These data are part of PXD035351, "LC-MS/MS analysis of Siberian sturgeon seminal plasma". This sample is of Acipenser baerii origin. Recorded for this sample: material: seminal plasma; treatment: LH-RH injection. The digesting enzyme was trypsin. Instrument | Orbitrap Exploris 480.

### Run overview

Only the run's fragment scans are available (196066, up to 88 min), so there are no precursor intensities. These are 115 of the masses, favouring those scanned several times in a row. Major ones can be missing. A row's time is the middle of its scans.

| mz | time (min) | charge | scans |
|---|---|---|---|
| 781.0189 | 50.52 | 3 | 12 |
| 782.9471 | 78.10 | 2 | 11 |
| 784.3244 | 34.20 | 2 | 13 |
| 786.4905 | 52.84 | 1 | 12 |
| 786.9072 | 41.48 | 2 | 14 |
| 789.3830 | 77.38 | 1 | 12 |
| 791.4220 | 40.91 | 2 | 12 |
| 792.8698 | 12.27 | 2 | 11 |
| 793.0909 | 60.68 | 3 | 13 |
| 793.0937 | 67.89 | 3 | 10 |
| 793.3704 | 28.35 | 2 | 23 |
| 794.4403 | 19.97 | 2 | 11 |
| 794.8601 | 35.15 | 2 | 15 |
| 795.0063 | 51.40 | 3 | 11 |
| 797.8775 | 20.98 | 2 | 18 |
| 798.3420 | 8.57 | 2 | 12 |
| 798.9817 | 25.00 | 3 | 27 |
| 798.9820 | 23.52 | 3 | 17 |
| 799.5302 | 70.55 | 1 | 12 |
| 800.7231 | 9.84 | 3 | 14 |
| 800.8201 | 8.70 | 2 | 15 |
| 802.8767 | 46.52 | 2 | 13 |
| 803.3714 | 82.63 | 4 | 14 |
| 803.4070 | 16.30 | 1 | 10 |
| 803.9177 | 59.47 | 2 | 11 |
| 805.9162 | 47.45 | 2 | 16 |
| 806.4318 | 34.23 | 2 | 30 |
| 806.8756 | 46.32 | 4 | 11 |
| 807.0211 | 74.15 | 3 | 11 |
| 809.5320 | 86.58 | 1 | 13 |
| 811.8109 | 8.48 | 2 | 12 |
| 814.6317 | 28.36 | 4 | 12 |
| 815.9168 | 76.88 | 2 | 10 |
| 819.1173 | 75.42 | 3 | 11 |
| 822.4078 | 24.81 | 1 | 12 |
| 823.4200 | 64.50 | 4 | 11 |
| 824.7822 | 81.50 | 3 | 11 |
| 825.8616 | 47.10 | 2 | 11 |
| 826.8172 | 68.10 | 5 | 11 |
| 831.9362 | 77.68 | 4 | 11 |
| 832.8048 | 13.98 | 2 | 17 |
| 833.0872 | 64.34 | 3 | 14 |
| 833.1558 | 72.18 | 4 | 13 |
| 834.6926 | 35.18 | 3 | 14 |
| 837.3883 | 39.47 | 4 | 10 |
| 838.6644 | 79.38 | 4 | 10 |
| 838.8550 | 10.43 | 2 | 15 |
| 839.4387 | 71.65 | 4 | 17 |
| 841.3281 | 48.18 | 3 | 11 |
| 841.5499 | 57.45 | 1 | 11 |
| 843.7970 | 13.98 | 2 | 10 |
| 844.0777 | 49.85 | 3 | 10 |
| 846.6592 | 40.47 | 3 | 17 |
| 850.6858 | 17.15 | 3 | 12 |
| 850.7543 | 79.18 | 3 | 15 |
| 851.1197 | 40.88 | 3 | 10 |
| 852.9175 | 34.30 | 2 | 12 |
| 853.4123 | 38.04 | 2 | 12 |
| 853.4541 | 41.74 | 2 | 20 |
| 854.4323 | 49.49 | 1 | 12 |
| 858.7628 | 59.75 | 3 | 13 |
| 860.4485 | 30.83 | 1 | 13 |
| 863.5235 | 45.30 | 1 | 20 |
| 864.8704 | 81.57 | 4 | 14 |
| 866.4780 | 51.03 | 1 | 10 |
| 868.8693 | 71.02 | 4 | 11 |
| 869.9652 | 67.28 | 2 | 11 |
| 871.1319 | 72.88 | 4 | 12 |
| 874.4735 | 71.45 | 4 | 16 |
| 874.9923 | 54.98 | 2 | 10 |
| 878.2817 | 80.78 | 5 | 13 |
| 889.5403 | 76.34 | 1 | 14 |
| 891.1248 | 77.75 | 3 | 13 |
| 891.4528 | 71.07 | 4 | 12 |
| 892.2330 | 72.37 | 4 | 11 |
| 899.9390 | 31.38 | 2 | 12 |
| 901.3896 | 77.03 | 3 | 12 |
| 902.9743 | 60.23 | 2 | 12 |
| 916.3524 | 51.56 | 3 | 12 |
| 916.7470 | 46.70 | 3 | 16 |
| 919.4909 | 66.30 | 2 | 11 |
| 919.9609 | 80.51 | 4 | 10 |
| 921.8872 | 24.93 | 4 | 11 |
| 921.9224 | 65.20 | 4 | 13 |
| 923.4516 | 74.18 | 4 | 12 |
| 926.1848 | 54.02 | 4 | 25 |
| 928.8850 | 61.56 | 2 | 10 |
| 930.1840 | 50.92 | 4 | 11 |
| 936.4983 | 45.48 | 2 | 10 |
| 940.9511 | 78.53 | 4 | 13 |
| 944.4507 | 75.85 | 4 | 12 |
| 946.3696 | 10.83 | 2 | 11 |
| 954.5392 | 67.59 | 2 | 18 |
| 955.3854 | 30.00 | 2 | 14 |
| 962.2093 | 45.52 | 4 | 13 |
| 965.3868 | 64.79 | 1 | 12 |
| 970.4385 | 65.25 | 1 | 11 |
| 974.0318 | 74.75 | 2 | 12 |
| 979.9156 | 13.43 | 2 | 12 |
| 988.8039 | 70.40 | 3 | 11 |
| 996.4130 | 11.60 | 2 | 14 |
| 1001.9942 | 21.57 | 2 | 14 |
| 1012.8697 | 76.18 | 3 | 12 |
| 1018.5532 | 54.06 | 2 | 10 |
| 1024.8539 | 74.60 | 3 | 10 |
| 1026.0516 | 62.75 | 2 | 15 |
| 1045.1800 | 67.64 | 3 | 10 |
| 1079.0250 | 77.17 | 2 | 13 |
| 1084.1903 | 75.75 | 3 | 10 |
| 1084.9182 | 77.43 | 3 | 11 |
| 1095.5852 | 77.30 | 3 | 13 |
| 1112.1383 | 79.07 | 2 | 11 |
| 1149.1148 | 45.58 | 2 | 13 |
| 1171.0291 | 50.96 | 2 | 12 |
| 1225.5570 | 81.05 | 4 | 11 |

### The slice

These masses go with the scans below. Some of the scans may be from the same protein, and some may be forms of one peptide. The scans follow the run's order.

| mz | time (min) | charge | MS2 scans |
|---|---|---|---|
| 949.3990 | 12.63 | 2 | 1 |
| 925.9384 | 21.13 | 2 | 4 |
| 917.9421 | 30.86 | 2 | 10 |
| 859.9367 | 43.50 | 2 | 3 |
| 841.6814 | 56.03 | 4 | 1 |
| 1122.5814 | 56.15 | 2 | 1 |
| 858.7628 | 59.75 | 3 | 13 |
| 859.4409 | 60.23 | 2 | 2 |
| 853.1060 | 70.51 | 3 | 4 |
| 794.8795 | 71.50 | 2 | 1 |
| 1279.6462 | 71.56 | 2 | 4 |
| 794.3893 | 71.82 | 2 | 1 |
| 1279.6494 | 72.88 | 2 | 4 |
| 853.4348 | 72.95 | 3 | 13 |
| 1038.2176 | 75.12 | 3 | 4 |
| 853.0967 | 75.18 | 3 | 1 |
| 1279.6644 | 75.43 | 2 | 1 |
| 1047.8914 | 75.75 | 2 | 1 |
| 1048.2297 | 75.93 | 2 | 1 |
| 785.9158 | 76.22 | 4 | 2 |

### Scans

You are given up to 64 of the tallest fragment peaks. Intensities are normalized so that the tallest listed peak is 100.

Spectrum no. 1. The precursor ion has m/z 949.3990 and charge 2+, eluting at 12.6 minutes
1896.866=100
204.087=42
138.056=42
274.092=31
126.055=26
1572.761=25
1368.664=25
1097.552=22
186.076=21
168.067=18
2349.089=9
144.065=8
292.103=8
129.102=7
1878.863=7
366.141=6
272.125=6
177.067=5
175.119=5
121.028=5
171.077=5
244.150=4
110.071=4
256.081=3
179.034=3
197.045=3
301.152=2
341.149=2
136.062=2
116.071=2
Assignment: no confident match

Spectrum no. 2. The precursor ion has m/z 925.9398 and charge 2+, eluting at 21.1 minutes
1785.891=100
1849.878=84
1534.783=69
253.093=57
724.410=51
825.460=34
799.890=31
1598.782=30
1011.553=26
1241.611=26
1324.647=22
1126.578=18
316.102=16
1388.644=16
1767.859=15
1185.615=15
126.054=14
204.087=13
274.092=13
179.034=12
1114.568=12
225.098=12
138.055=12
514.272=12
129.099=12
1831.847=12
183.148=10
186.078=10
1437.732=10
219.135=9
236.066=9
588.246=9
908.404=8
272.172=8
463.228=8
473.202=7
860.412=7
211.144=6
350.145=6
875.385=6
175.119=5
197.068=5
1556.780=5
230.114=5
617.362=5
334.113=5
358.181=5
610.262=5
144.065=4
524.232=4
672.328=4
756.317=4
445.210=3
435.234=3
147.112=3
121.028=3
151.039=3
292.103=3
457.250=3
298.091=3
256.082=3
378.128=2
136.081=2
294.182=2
Assignment: DHPLM(+15.99)DDSVTPIGGQPR, probability 99%
Matched peaks: 175.119 (y(1)), 225.098 (a(2)), 253.093 (b(2)), 272.172 (y(2)), 350.145 (b(3)), 358.181 (int PLM(+15.99)), 435.234 (a(4)), 457.250 (y(4)), 463.228 (b(4)), 473.202 (int PLM(+15.99)D), 514.272 (y(5)), 610.262 (b(5)), 724.410 (y(7)), 799.890 (y(15) 2+), 825.460 (y(8)), 1011.553 (y(10)), 1126.578 (y(11)), 1241.611 (y(12)), 1324.647 (y(13)-CH4SO), 1388.644 (y(13)), 1437.732 (y(14)-CH4SO), 1534.783 (y(15)-CH4SO), 1598.782 (y(15))

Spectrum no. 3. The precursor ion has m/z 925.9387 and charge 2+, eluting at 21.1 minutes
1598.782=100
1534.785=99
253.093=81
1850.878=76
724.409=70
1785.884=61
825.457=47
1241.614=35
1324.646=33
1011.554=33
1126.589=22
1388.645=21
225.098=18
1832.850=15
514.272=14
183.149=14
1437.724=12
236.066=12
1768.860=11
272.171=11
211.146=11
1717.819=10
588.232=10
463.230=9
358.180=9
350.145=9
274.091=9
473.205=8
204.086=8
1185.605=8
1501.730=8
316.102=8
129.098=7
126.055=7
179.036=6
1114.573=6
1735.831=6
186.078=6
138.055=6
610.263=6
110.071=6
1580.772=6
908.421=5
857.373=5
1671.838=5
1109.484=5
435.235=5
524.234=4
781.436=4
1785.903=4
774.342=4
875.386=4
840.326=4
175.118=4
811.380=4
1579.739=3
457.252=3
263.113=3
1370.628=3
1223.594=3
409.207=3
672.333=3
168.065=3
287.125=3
Same precursor as scan 2 and at about the same time. Shared peaks include scan 2's y(5), y(7), y(8), y(10), y(11), y(12), y(13) and y(15).
Assignment: DHPLM(+15.99)DDSVTPIGGQPR, probability 99%
Matched peaks: 110.071 (imm H), 175.118 (y(1)), 183.149 (int PL-CO), 211.146 (int PL), 225.098 (a(2)), 253.093 (b(2)), 272.171 (y(2)), 350.145 (b(3)), 358.180 (int PLM(+15.99)), 435.235 (a(4)), 457.252 (y(4)), 463.230 (b(4)), 473.205 (int PLM(+15.99)D), 514.272 (y(5)), 588.232 (int PLM(+15.99)DD), 610.263 (b(5)), 724.409 (y(7)), 825.457 (y(8)), 840.326 (b(7)), 1011.554 (y(10)), 1126.589 (y(11)), 1223.594 (y(12)-H2O), 1241.614 (y(12)), 1324.646 (y(13)-CH4SO), 1370.628 (y(13)-H2O), 1388.645 (y(13)), 1437.724 (y(14)-CH4SO), 1501.730 (y(14)), 1534.785 (y(15)-CH4SO), 1580.772 (y(15)-H2O), 1598.782 (y(15)), 1671.838 (y(16)-CH4SO), 1717.819 (y(16)-H2O), 1735.831 (y(16)), 1850.878 (p)

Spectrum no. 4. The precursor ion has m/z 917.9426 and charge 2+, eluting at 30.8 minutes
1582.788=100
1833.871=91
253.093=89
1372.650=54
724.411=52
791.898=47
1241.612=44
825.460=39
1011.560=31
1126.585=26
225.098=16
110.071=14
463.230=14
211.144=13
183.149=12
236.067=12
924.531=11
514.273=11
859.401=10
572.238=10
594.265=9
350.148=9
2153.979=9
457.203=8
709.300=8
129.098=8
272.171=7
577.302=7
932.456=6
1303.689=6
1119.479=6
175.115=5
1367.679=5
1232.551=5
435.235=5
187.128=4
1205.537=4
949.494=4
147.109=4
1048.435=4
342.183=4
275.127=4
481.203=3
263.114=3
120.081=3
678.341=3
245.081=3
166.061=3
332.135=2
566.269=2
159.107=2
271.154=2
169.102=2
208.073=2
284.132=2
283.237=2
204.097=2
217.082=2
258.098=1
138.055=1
Compared with scan 3, the neutral mass is about 15.99 Da lighter. Shared peaks include that scan's b(4), y(2), y(5), y(7), y(8), y(10), y(11) and y(12). Shifted by that mass: that scan's b(5) to 594.265, y(13) to 1372.650, y(15) to 1582.788.
Assignment: DHPLMDDSVTPIGGQPR, probability 99%
Matched peaks: 110.071 (imm H), 183.149 (int PL-CO), 211.144 (int PL), 225.098 (a(2)), 253.093 (b(2)), 272.171 (y(2)), 332.135 (b(3)-H2O), 342.183 (int PLM), 350.148 (b(3)), 435.235 (a(4)), 463.230 (b(4)), 514.273 (y(5)), 572.238 (int PLMDD), 594.265 (b(5)), 709.300 (b(6)), 724.411 (y(7)), 791.898 (y(15) 2+), 825.460 (y(8)), 924.531 (y(9)), 1011.560 (y(10)), 1126.585 (y(11)), 1241.612 (y(12)), 1372.650 (y(13)), 1582.788 (y(15))

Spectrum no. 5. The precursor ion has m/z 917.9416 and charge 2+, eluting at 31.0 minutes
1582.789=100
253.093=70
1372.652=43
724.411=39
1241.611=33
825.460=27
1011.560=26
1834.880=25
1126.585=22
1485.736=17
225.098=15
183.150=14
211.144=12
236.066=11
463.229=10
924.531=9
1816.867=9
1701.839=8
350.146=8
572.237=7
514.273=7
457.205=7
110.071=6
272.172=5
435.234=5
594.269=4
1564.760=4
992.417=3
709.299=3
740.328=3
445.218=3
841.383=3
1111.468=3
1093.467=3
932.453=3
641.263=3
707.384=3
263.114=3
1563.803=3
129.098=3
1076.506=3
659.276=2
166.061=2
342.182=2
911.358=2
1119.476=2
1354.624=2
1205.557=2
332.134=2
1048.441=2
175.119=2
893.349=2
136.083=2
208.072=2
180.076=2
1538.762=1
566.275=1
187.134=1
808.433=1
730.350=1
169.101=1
The same precursor as scan 4 and at about the same time. The peaks in common include scan 4's y(7), y(8), y(9), y(10), y(11), y(12), y(13) and y(15).
Assignment: DHPLMDDSVTPIGGQPR, probability 99%
Matched peaks: 110.071 (imm H), 175.119 (y(1)), 183.150 (int PL-CO), 211.144 (int PL), 225.098 (a(2)), 253.093 (b(2)), 272.172 (y(2)), 332.134 (b(3)-H2O), 342.182 (int PLM), 350.146 (b(3)), 435.234 (a(4)), 445.218 (b(4)-H2O), 463.229 (b(4)), 514.273 (y(5)), 566.275 (a(5)), 572.237 (int PLMDD), 594.269 (b(5)), 707.384 (y(7)-NH3), 709.299 (b(6)), 724.411 (y(7)), 808.433 (y(8)-NH3), 825.460 (y(8)), 893.349 (b(8)-H2O), 911.358 (b(8)), 924.531 (y(9)), 992.417 (b(9)-H2O), 1011.560 (y(10)), 1093.467 (b(10)-H2O), 1111.468 (b(10)), 1126.585 (y(11)), 1241.611 (y(12)), 1372.652 (y(13)), 1485.736 (y(14)), 1582.789 (y(15)), 1701.839 (y(16)-H2O), 1834.880 (p)

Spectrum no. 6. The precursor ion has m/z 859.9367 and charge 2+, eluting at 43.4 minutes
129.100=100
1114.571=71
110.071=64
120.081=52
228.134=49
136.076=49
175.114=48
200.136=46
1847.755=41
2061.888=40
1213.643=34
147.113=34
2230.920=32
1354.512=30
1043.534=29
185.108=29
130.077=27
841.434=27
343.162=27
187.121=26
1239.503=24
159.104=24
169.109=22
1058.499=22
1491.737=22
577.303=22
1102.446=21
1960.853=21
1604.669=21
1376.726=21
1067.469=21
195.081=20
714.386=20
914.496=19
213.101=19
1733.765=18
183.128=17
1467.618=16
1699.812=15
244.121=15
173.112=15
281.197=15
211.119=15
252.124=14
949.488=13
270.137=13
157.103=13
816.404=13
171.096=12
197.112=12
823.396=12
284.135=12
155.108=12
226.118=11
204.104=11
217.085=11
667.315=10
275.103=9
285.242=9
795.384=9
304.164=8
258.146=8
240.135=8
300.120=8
Assignment: NLDYVAESIHETVTK, probability 99%
Matched peaks: 110.071 (imm H), 136.076 (imm Y), 147.113 (y(1)), 200.136 (a(2)), 228.134 (b(2)), 343.162 (b(3)), 714.386 (y(6)), 914.496 (y(8)), 1043.534 (y(9)), 1114.571 (y(10)), 1213.643 (y(11)), 1491.737 (y(13))

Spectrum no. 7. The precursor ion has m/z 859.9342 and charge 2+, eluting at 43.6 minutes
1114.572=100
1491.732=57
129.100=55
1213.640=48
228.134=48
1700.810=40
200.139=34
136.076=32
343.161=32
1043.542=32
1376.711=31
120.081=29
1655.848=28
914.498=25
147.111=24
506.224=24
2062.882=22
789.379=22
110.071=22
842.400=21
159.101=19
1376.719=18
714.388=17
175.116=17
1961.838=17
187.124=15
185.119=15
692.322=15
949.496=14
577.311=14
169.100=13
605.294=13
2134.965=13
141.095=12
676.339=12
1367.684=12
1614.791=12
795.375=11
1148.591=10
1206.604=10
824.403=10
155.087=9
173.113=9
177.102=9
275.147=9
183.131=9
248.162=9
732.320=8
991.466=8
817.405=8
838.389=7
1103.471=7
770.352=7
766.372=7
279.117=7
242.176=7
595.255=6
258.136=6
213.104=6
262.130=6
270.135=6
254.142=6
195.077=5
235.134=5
The same precursor as scan 6 and at about the same time. Shared peaks include scan 6's b(3), y(1), y(6), y(8), y(9), y(10), y(11) and y(13).
Assignment: NLDYVAESIHETVTK, probability 99%
Matched peaks: 110.071 (imm H), 136.076 (imm Y), 147.111 (y(1)), 200.139 (a(2)), 228.134 (b(2)), 248.162 (y(2)), 343.161 (b(3)), 506.224 (b(4)), 577.311 (y(5)), 605.294 (b(5)), 676.339 (b(6)), 714.388 (y(6)), 914.498 (y(8)), 1043.542 (y(9)), 1114.572 (y(10)), 1213.640 (y(11)), 1376.711 (y(12)), 1491.732 (y(13))

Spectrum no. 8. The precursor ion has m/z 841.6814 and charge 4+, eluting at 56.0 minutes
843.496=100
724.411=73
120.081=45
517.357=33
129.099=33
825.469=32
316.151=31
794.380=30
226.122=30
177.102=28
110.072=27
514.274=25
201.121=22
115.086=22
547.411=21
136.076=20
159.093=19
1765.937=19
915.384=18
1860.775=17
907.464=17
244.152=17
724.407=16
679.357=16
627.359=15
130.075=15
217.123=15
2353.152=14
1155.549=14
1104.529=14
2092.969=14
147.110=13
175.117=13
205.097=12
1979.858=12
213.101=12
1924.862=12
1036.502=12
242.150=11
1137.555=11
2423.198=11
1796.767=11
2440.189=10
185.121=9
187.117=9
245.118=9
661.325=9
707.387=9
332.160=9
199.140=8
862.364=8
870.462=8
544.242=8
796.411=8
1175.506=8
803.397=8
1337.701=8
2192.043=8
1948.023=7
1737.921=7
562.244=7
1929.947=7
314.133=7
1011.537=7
Assignment: SLDLPDKTLQFVRDHPLM(+15.99)DDSVTPIGGQPR, probability 35%
Matched peaks: 110.072 (imm H), 120.081 (imm F), 175.117 (y(1)), 201.121 (b(2)), 316.151 (b(3)), 514.274 (y(5)), 627.359 (y(6)), 707.387 (y(7)-NH3), 724.411 (y(7)), 794.380 (y(21) 3+), 825.469 (y(8)), 870.462 (b(8)), 1737.921 (a(15)), 1765.937 (b(15)), 2353.152 (b(20)), 2423.198 (b(21)-NH3), 2440.189 (b(21))

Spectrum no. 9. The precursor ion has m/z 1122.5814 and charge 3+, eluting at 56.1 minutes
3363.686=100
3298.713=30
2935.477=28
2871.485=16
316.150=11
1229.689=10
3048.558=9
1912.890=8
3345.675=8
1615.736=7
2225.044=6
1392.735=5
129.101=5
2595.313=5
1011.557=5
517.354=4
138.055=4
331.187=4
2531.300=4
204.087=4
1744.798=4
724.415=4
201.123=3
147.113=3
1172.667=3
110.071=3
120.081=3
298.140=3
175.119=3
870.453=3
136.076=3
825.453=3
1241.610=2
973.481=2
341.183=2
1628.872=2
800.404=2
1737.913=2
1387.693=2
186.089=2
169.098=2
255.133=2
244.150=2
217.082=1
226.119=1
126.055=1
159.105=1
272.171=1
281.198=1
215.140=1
Assignment: SLDLPDKTLQFVRDHPLM(+15.99)DDSVTPIGGQPR selected as M+2, probability 80%; or SLDLPDKTLQFVRDHP(+15.99)LMDDSVTPIGGQPR selected as M+2, probability 5%
These differ only in where the modification sits.
Matched peaks, assuming the first: 110.071 (imm H), 120.081 (imm F), 175.119 (y(1)), 201.123 (b(2)), 272.171 (y(2)), 298.140 (b(3)-H2O), 316.150 (b(3)), 341.183 (int PDK), 724.415 (y(7)), 825.453 (y(8)), 870.453 (b(8)), 1011.557 (y(10)), 1241.610 (y(12)), 1628.872 (b(14)), 2531.300 (y(23)-CH4SO), 2595.313 (y(23)), 2871.485 (y(26)-CH4SO), 2935.477 (y(26)), 3048.558 (y(27)), 3363.686 (p)

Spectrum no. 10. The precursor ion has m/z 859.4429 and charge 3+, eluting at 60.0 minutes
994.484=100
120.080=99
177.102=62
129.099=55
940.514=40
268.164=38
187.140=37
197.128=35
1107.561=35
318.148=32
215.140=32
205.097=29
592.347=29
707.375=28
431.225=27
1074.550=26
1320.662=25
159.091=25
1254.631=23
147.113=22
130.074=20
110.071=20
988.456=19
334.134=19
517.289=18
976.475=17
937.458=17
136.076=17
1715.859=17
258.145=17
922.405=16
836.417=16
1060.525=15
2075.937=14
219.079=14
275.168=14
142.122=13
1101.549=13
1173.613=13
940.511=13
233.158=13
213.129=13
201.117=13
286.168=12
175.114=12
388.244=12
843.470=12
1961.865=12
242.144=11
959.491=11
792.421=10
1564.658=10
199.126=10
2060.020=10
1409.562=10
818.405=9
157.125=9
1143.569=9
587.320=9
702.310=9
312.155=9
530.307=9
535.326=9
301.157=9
Assignment: ITALDGKPYDVM(+15.99)FIGTEN(+0.98)GFLQK selected as M+2, probability 90%
Matched peaks: 120.080 (imm F), 136.076 (imm Y), 147.113 (y(1)), 177.102 (int GF-CO), 197.128 (b(2)-H2O), 205.097 (int GF), 215.140 (b(2)), 258.145 (y(2)-NH3), 268.164 (y(4) 2+), 275.168 (y(2)), 535.326 (y(4)), 587.320 (b(11) 2+), 592.347 (y(5)), 707.375 (y(6)), 818.405 (y(7)-H2O), 836.417 (y(7)), 937.458 (y(8)), 976.475 (y(9)-H2O), 994.484 (y(9)), 1074.550 (b(10)), 1107.561 (y(10)), 1173.613 (b(11)), 1254.631 (y(11)), 1320.662 (b(12))

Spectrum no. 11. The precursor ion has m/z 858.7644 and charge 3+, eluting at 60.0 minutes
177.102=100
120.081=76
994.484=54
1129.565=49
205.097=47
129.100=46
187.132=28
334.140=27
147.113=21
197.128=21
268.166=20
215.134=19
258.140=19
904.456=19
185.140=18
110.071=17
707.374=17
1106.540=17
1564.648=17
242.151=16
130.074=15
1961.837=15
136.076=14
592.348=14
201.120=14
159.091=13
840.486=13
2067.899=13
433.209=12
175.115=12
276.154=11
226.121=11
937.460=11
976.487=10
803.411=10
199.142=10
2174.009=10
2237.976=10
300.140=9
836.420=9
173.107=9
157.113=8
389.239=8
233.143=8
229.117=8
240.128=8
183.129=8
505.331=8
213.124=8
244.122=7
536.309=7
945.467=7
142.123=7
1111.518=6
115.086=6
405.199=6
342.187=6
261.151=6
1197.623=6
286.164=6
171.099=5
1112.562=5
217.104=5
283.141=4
Assignment: ITALDGKPYDVM(+15.99)FIGTENGFLQ(+0.98)K, probability 85%
Matched peaks: 120.081 (imm F), 136.076 (imm Y), 147.113 (y(1)), 197.128 (b(2)-H2O), 268.166 (b(3)-H2O), 276.154 (y(2)), 389.239 (y(3)), 536.309 (y(4)), 707.374 (y(6)), 836.420 (y(7)), 937.460 (y(8)), 994.484 (y(9))

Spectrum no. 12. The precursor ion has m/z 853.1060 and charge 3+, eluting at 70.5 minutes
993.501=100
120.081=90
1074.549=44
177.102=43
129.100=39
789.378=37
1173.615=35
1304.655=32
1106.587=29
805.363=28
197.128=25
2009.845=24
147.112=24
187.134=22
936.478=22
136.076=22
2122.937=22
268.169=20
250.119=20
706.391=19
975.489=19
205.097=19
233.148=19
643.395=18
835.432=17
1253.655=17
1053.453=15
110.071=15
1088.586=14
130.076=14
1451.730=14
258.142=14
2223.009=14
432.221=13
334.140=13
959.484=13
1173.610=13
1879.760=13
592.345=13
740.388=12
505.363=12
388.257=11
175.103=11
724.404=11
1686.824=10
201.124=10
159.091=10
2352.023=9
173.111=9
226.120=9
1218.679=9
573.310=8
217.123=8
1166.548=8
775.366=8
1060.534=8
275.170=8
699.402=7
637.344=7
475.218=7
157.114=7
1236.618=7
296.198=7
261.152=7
Assignment: ITALDGKPYDVMFIGTENGFLQK, probability 99%
Matched peaks: 120.081 (imm F), 136.076 (imm Y), 147.112 (y(1)), 177.102 (int GF-CO), 197.128 (b(2)-H2O), 205.097 (int GF), 258.142 (y(2)-NH3), 268.169 (y(4) 2+), 275.170 (y(2)), 388.257 (y(3)), 475.218 (int PYDV), 592.345 (y(5)), 699.402 (b(7)), 706.391 (y(6)), 835.432 (y(7)), 936.478 (y(8)), 975.489 (y(9)-H2O), 993.501 (y(9)), 1074.549 (b(10)), 1088.586 (y(10)-H2O), 1106.587 (y(10)), 1173.615 (b(11)), 1236.618 (y(11)-NH3), 1253.655 (y(11)), 1304.655 (b(12)), 1451.730 (b(13))

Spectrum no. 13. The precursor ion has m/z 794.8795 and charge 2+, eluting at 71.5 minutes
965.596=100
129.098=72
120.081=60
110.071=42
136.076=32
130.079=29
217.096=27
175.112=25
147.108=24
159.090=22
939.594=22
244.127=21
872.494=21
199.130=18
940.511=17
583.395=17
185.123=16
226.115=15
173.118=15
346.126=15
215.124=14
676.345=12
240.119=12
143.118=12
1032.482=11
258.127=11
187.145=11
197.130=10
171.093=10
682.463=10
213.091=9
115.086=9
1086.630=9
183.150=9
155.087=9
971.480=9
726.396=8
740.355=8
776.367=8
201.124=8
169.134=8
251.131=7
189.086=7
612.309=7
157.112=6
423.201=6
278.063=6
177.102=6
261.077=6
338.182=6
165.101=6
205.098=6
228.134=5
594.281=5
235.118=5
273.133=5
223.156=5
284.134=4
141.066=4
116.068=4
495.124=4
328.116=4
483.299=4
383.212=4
Assignment: TDEC(+45.99)Q(+0.98)PWVLPVVR, probability 45%; or TDEC(+45.99)QPWVLPVVR selected as M+1, probability 25%
Either deamidation, or the instrument picked a heavier isotope.
Matched peaks, assuming the first: 159.090 (imm W), 189.086 (a(2)), 328.116 (b(3)-H2O), 346.126 (b(3)), 483.299 (y(8) 2+), 495.124 (b(4)), 583.395 (y(5)), 682.463 (y(6)), 965.596 (y(8))

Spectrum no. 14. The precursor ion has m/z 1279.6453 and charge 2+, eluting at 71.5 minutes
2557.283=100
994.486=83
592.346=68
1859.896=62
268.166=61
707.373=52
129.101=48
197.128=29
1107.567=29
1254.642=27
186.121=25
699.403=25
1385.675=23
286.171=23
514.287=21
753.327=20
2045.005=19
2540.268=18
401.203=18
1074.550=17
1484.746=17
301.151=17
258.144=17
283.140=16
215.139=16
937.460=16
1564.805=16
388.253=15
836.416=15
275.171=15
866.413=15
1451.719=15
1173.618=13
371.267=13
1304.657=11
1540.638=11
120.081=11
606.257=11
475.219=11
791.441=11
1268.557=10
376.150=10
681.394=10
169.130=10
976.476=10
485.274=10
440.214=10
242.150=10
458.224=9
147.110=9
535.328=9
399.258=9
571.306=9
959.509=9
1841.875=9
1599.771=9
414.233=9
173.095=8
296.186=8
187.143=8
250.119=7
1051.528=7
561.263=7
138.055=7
Relative to scan 12, this peptide measures about 0.98 Da heavier. Shared peaks include scan 12's b(10), b(11), b(12), b(13), y(1), y(2), y(3) and y(5). Shifted by that mass: that scan's y(6) to 707.373, y(7) to 836.416, y(8) to 937.460, y(9) to 994.486, y(10) to 1107.567.
Assignment: ITALDGKPYDVMFIGTEN(+0.98)GFLQK, probability 99%
Matched peaks: 120.081 (imm F), 129.101 (y(1)-H2O), 147.110 (y(1)), 187.143 (a(2)), 197.128 (b(2)-H2O), 215.139 (b(2)), 242.150 (int LQ), 258.144 (y(2)-NH3), 268.166 (b(3)-H2O), 275.171 (y(2)), 301.151 (int DGK), 371.267 (a(4)), 376.150 (int PYD), 388.253 (y(3)), 399.258 (b(4)), 401.203 (int TALD), 414.233 (int LDGK), 475.219 (int PYDV), 514.287 (b(5)), 535.328 (y(4)), 571.306 (b(6)), 592.346 (y(5)), 606.257 (int PYDVM), 681.394 (b(7)-H2O), 699.403 (b(7)), 707.373 (y(6)), 753.327 (int PYDVMF), 836.416 (y(7)), 937.460 (y(8)), 959.509 (b(9)), 976.476 (y(9)-H2O), 994.486 (y(9)), 1074.550 (b(10)), 1107.567 (y(10)), 1173.618 (b(11)), 1254.642 (y(11)), 1304.657 (b(12)), 1385.675 (y(12)), 1451.719 (b(13)), 1484.746 (y(13)), 1564.805 (b(14)), 1599.771 (y(14)), 1841.875 (y(16)-H2O), 1859.896 (y(16)), 2045.005 (y(18))

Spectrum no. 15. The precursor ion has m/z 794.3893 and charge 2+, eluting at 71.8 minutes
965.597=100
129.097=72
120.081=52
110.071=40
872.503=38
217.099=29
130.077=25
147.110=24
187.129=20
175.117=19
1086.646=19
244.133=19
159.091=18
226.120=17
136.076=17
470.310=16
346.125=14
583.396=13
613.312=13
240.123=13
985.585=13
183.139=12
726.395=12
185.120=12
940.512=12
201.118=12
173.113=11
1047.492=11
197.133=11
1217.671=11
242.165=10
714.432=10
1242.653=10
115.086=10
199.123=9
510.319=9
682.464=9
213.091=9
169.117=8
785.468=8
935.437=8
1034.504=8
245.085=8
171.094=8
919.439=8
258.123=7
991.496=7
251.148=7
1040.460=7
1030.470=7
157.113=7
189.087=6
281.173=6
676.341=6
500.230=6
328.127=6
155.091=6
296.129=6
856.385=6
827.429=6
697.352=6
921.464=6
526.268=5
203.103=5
Assignment: TDEC(+45.99)QPWVLPVVR, probability 99%
Matched peaks: 159.091 (imm W), 175.117 (y(1)), 189.087 (a(2)), 346.125 (b(3)), 470.310 (y(4)), 583.396 (y(5)), 613.312 (y(10)-NH3 2+), 682.464 (y(6)), 965.597 (y(8)), 1242.653 (y(10))

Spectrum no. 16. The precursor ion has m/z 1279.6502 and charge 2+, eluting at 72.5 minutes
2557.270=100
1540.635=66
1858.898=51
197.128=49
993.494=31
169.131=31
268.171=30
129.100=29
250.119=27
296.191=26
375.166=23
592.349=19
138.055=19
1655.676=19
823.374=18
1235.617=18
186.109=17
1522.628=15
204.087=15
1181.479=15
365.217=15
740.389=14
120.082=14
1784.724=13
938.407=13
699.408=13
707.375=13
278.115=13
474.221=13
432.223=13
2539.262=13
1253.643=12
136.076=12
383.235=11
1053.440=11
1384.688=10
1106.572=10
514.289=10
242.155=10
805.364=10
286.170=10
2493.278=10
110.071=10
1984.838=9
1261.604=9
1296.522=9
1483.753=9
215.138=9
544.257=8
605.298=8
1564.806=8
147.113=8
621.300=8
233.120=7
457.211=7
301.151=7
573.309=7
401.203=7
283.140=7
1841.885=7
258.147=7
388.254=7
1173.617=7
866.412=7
Assignment: ITALDGKPYDVMFIGTENGFLQK selected as M+1, probability 99%
Matched peaks: 120.082 (imm F), 129.100 (y(1)-H2O), 136.076 (imm Y), 147.113 (y(1)), 197.128 (b(2)-H2O), 215.138 (b(2)), 258.147 (y(2)-NH3), 268.171 (b(3)-H2O), 301.151 (int DGK), 388.254 (y(3)), 401.203 (int TALD), 432.223 (int NGFL), 514.289 (b(5)), 592.349 (y(5)), 699.408 (b(7)), 993.494 (y(9)), 1106.572 (y(10)), 1173.617 (b(11)), 1253.643 (y(11)), 1384.688 (y(12)), 1483.753 (y(13)), 1564.806 (b(14)), 1841.885 (y(16)-NH3), 1858.898 (y(16))

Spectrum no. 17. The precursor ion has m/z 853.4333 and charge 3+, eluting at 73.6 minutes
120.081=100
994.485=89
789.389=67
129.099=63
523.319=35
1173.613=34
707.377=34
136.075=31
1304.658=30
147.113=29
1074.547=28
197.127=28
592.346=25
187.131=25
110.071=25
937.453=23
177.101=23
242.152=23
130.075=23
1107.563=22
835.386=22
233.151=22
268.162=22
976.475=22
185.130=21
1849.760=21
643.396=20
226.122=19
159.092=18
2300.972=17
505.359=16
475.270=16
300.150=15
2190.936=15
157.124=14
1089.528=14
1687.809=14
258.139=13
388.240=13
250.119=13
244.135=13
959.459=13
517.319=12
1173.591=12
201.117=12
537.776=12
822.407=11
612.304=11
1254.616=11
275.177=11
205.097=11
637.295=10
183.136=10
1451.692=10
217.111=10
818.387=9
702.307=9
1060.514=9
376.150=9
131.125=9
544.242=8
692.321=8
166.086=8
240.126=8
The same neutral mass as scan 14, at another charge, but 2 min later. Recurring here: scan 14's b(11), b(12), y(1), y(5), y(6), y(8), y(9) and y(10).
Assignment: ITALDGKPYDVMFIGTEN(+0.98)GFLQK, probability 90%
Matched peaks: 120.081 (imm F), 136.075 (imm Y), 147.113 (y(1)), 197.127 (b(2)-H2O), 268.162 (y(4) 2+), 376.150 (int PYD), 537.776 (b(10) 2+), 592.346 (y(5)), 707.377 (y(6)), 937.453 (y(8)), 976.475 (y(9)-H2O), 994.485 (y(9)), 1074.547 (b(10)), 1107.563 (y(10)), 1173.613 (b(11)), 1304.658 (b(12))

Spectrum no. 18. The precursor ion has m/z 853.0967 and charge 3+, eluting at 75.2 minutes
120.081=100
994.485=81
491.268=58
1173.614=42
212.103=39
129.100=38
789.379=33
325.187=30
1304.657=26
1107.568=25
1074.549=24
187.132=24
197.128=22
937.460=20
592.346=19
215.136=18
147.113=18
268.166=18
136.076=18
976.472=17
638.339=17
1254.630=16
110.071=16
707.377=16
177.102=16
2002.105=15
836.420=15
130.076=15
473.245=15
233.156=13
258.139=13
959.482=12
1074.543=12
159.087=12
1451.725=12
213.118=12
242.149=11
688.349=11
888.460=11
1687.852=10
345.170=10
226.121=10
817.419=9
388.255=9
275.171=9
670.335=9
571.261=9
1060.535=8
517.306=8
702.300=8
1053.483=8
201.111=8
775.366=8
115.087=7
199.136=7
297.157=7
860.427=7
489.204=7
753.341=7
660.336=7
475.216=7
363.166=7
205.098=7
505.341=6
The same precursor as scan 12, but 5 min later. Recurring here: scan 12's b(11), b(12), b(13), y(1), y(2), y(3), y(4) 2+ and y(5).
Assignment: ITALDGKPYDVMFIGTENGFLQK, probability 90%
Matched peaks: 120.081 (imm F), 136.076 (imm Y), 147.113 (y(1)), 197.128 (b(2)-H2O), 268.166 (y(4) 2+), 275.171 (y(2)), 388.255 (y(3)), 475.216 (int PYDV), 491.268 (int VMFI), 592.346 (y(5)), 817.419 (y(7)-H2O), 976.472 (y(9)-NH3), 1074.549 (b(10)), 1173.614 (b(11)), 1304.657 (b(12)), 1451.725 (b(13))

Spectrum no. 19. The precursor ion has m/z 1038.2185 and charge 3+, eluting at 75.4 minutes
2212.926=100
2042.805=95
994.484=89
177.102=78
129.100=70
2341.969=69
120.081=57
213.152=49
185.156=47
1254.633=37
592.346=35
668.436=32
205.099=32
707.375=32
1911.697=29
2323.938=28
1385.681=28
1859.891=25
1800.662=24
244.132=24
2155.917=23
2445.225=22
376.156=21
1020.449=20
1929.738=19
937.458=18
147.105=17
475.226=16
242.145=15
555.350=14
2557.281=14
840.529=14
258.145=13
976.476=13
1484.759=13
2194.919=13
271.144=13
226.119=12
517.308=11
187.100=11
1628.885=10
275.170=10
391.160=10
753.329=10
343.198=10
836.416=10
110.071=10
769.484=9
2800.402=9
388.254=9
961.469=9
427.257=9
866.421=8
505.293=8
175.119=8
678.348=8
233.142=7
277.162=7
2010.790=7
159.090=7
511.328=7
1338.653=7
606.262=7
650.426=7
Assignment: IVVDRIAALDGKPYDVMFIGTEN(+0.98)GFLQK selected as M+2, probability 55%
Matched peaks: 120.081 (imm F), 258.145 (y(2)-NH3), 275.170 (y(2)), 388.254 (y(3)), 427.257 (b(4)), 592.346 (y(5)), 606.262 (int PYDVM), 707.375 (y(6)), 753.329 (int PYDVMF), 836.416 (y(7)), 937.458 (y(8)), 976.476 (y(9)-H2O), 994.484 (y(9)), 1254.633 (y(11)), 1385.681 (y(12)), 1484.759 (y(13)), 1859.891 (y(16))

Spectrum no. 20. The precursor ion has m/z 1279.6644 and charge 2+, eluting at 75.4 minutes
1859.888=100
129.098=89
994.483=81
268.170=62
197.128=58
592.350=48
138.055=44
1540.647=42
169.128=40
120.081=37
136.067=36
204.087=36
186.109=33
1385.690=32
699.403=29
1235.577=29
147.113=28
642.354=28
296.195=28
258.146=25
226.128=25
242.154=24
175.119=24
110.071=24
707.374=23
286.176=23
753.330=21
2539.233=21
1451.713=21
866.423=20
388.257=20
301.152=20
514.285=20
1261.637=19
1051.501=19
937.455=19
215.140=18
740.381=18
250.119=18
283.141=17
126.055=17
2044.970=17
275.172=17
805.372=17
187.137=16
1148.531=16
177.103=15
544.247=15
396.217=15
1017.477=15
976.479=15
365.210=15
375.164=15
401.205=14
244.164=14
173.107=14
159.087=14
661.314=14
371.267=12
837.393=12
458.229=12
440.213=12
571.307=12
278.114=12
Same neutral mass as scan 17, in a different charge state, but 2 min later. The peaks in common include that scan's y(1), y(5), y(6), y(8) and y(9).
Assignment: ITALDGKPYDVMFIGTEN(+0.98)GFLQK, probability 90%
Matched peaks: 120.081 (imm F), 147.113 (y(1)), 197.128 (b(2)-H2O), 215.140 (b(2)), 258.146 (y(2)-NH3), 268.170 (b(3)-H2O), 275.172 (y(2)), 286.176 (b(3)), 301.152 (int DGK), 388.257 (y(3)), 401.205 (int TALD), 514.285 (b(5)), 571.307 (b(6)), 592.350 (y(5)), 699.403 (b(7)), 707.374 (y(6)), 753.330 (int PYDVMF), 937.455 (y(8)), 976.479 (y(9)-H2O), 994.483 (y(9)), 1385.690 (y(12)), 1451.713 (b(13)), 1859.888 (y(16)), 2044.970 (y(18))

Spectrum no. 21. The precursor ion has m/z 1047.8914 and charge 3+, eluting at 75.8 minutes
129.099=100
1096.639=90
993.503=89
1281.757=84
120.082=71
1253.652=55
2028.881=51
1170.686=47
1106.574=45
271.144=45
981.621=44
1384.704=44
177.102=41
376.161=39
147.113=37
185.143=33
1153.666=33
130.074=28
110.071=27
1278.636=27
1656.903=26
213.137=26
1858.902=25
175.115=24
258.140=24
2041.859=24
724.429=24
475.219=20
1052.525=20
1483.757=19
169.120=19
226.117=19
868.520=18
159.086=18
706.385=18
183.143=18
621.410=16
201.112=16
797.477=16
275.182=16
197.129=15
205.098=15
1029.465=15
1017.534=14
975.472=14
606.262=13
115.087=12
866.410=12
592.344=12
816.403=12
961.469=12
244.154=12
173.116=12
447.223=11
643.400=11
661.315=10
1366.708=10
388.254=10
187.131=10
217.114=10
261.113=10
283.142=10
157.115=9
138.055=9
Assignment: IVVDRITALDGKPYDVMFIGTENGFLQK selected as M+2, probability 99%
Matched peaks: 120.082 (imm F), 147.113 (y(1)), 177.102 (int GF-CO), 205.098 (int GF), 388.254 (y(3)), 475.219 (int PYDV), 592.344 (y(5)), 606.262 (int PYDVM), 706.385 (y(6)), 797.477 (b(7)), 868.520 (b(8)), 975.472 (y(9)-H2O), 981.621 (b(9)), 993.503 (y(9)), 1017.534 (b(18) 2+), 1096.639 (b(10)), 1106.574 (y(10)), 1153.666 (b(11)), 1253.652 (y(11)), 1281.757 (b(12)), 1366.708 (y(12)-H2O), 1384.704 (y(12)), 1483.757 (y(13)), 1656.903 (b(15)), 1858.902 (y(16))

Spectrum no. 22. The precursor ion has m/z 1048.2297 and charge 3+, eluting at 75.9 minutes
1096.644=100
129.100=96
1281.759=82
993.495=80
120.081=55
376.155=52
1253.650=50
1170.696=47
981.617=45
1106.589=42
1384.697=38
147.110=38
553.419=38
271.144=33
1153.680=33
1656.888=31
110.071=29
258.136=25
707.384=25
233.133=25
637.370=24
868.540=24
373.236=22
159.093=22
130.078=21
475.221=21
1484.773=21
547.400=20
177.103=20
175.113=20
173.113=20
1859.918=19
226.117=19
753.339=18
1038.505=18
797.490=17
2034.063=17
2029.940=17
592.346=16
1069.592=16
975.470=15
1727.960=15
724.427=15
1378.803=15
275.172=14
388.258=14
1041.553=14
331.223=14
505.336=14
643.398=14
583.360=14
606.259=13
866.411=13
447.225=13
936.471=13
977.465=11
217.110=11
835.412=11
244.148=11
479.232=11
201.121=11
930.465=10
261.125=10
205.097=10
Assignment: IVVDRITALDGKPYDVMFIGTENGFLQK selected as M+3, probability 99%
Matched peaks: 120.081 (imm F), 147.110 (y(1)), 177.103 (int GF-CO), 205.097 (int GF), 261.125 (int PY), 275.172 (y(2)), 388.258 (y(3)), 475.221 (int PYDV), 583.360 (b(5)), 592.346 (y(5)), 606.259 (int PYDVM), 797.490 (b(7)), 868.540 (b(8)), 936.471 (y(8)), 981.617 (b(9)), 993.495 (y(9)), 1041.553 (p-NH3 3+), 1096.644 (b(10)), 1106.589 (y(10)), 1153.680 (b(11)), 1253.650 (y(11)), 1281.759 (b(12)), 1378.803 (b(13)), 1384.697 (y(12)), 1656.888 (b(15)), 2034.063 (b(18))

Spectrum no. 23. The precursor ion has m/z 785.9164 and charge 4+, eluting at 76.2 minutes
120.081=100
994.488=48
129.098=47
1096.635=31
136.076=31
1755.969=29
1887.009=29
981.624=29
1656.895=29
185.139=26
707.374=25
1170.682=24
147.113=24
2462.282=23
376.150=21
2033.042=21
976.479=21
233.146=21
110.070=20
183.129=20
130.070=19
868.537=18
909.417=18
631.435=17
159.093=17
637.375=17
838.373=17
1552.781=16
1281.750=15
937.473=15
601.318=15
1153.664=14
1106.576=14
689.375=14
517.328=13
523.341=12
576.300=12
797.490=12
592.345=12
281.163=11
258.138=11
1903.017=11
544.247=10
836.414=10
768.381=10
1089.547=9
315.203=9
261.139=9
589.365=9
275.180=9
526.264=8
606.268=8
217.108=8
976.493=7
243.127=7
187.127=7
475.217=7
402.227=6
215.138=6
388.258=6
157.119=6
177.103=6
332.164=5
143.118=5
Compared with scan 20, the neutral mass is about 582.32 Da heavier. The peaks in common include that scan's y(1), y(3), y(5), y(6), y(8) and y(9). Shifted by that mass: that scan's b(7) to 1281.750 (b(12) here).
Assignment: IVVDRITALDGKPYDVMFIGTEN(+0.98)GFLQK, probability 99%
Matched peaks: 120.081 (imm F), 136.076 (imm Y), 147.113 (y(1)), 215.138 (int IT), 376.150 (int PYD), 388.258 (y(3)), 475.217 (int PYDV), 592.345 (y(5)), 707.374 (y(6)), 797.490 (b(7)), 836.414 (y(7)), 868.537 (b(8)), 937.473 (y(8)), 976.479 (y(9)-H2O), 981.624 (b(9)), 994.488 (y(9)), 1089.547 (y(10)-H2O), 1096.635 (b(10)), 1153.664 (b(11)), 1281.750 (b(12)), 1656.895 (b(15)), 1755.969 (b(16)), 1887.009 (b(17))

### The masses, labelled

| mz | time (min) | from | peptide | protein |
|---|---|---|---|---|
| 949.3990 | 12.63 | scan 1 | unassigned | - |
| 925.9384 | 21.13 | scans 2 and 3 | DHPLM(+15.99)DDSVTPIGGQPR | Semaphorin-4E (A0A444UT15) |
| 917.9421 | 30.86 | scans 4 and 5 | DHPLMDDSVTPIGGQPR | Semaphorin-4E (A0A444UT15) |
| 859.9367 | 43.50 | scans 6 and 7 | NLDYVAESIHETVTK | Aspartate aminotransferase (A0A444UNA2) |
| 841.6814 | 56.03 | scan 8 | SLDLPDKTLQFVRDHPLM(+15.99)DDSVTPIGGQPR (only a guess) | Semaphorin-4E (A0A444UT15), if the peptide is right |
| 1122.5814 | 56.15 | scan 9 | SLDLPDKTLQFVRDHPLM(+15.99)DDSVTPIGGQPR selected as M+2 (site uncertain) | Semaphorin-4E (A0A444UT15) |
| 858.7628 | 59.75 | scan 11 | ITALDGKPYDVM(+15.99)FIGTENGFLQ(+0.98)K | Semaphorin-4E (A0A444UT15) |
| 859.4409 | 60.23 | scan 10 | ITALDGKPYDVM(+15.99)FIGTEN(+0.98)GFLQK selected as M+2 | Semaphorin-4E (A0A444UT15) |
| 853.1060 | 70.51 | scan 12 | ITALDGKPYDVMFIGTENGFLQK | Semaphorin-4E (A0A444UT15) |
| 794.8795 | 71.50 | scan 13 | TDEC(+45.99)Q(+0.98)PWVLPVVR (only a guess) | Aspartate aminotransferase (A0A444UNA2), if the peptide is right |
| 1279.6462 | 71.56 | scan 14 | ITALDGKPYDVMFIGTEN(+0.98)GFLQK | Semaphorin-4E (A0A444UT15) |
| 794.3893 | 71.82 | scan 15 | TDEC(+45.99)QPWVLPVVR | Aspartate aminotransferase (A0A444UNA2) |
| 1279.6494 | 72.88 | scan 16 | ITALDGKPYDVMFIGTENGFLQK selected as M+1 | Semaphorin-4E (A0A444UT15) |
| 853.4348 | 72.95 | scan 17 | ITALDGKPYDVMFIGTEN(+0.98)GFLQK | Semaphorin-4E (A0A444UT15) |
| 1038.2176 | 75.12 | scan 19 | IVVDRIAALDGKPYDVMFIGTEN(+0.98)GFLQK selected as M+2 (uncertain) | a variant or close relative of Semaphorin-4E (A0A444UT15), if the peptide is right |
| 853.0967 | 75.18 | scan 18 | ITALDGKPYDVMFIGTENGFLQK | Semaphorin-4E (A0A444UT15) |
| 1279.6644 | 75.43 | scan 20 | ITALDGKPYDVMFIGTEN(+0.98)GFLQK | Semaphorin-4E (A0A444UT15) |
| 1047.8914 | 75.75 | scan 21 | IVVDRITALDGKPYDVMFIGTENGFLQK selected as M+2 | Semaphorin-4E (A0A444UT15) |
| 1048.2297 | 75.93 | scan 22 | IVVDRITALDGKPYDVMFIGTENGFLQK selected as M+3 | Semaphorin-4E (A0A444UT15) |
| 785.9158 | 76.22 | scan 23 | IVVDRITALDGKPYDVMFIGTEN(+0.98)GFLQK | Semaphorin-4E (A0A444UT15) |

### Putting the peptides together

- Scans 2, 3, 4, 5, 9, 10, 11, 12, 14, 16, 17, 18, 20, 21, 22 and 23: 4 peptides of Semaphorin-4E (EOD39_21304, A0A444UT15, Acipenser ruthenus). These scans cover residues 6-35 and 46-73 of its 372 residues. Scans 8 and 19 may belong here too.
- Scans 6, 7 and 15: 2 peptides of Aspartate aminotransferase (EOD39_11595, A0A444UNA2, Acipenser ruthenus). These scans cover residues 40-52 and 394-408 of its 410 residues. Scan 13 may belong here too.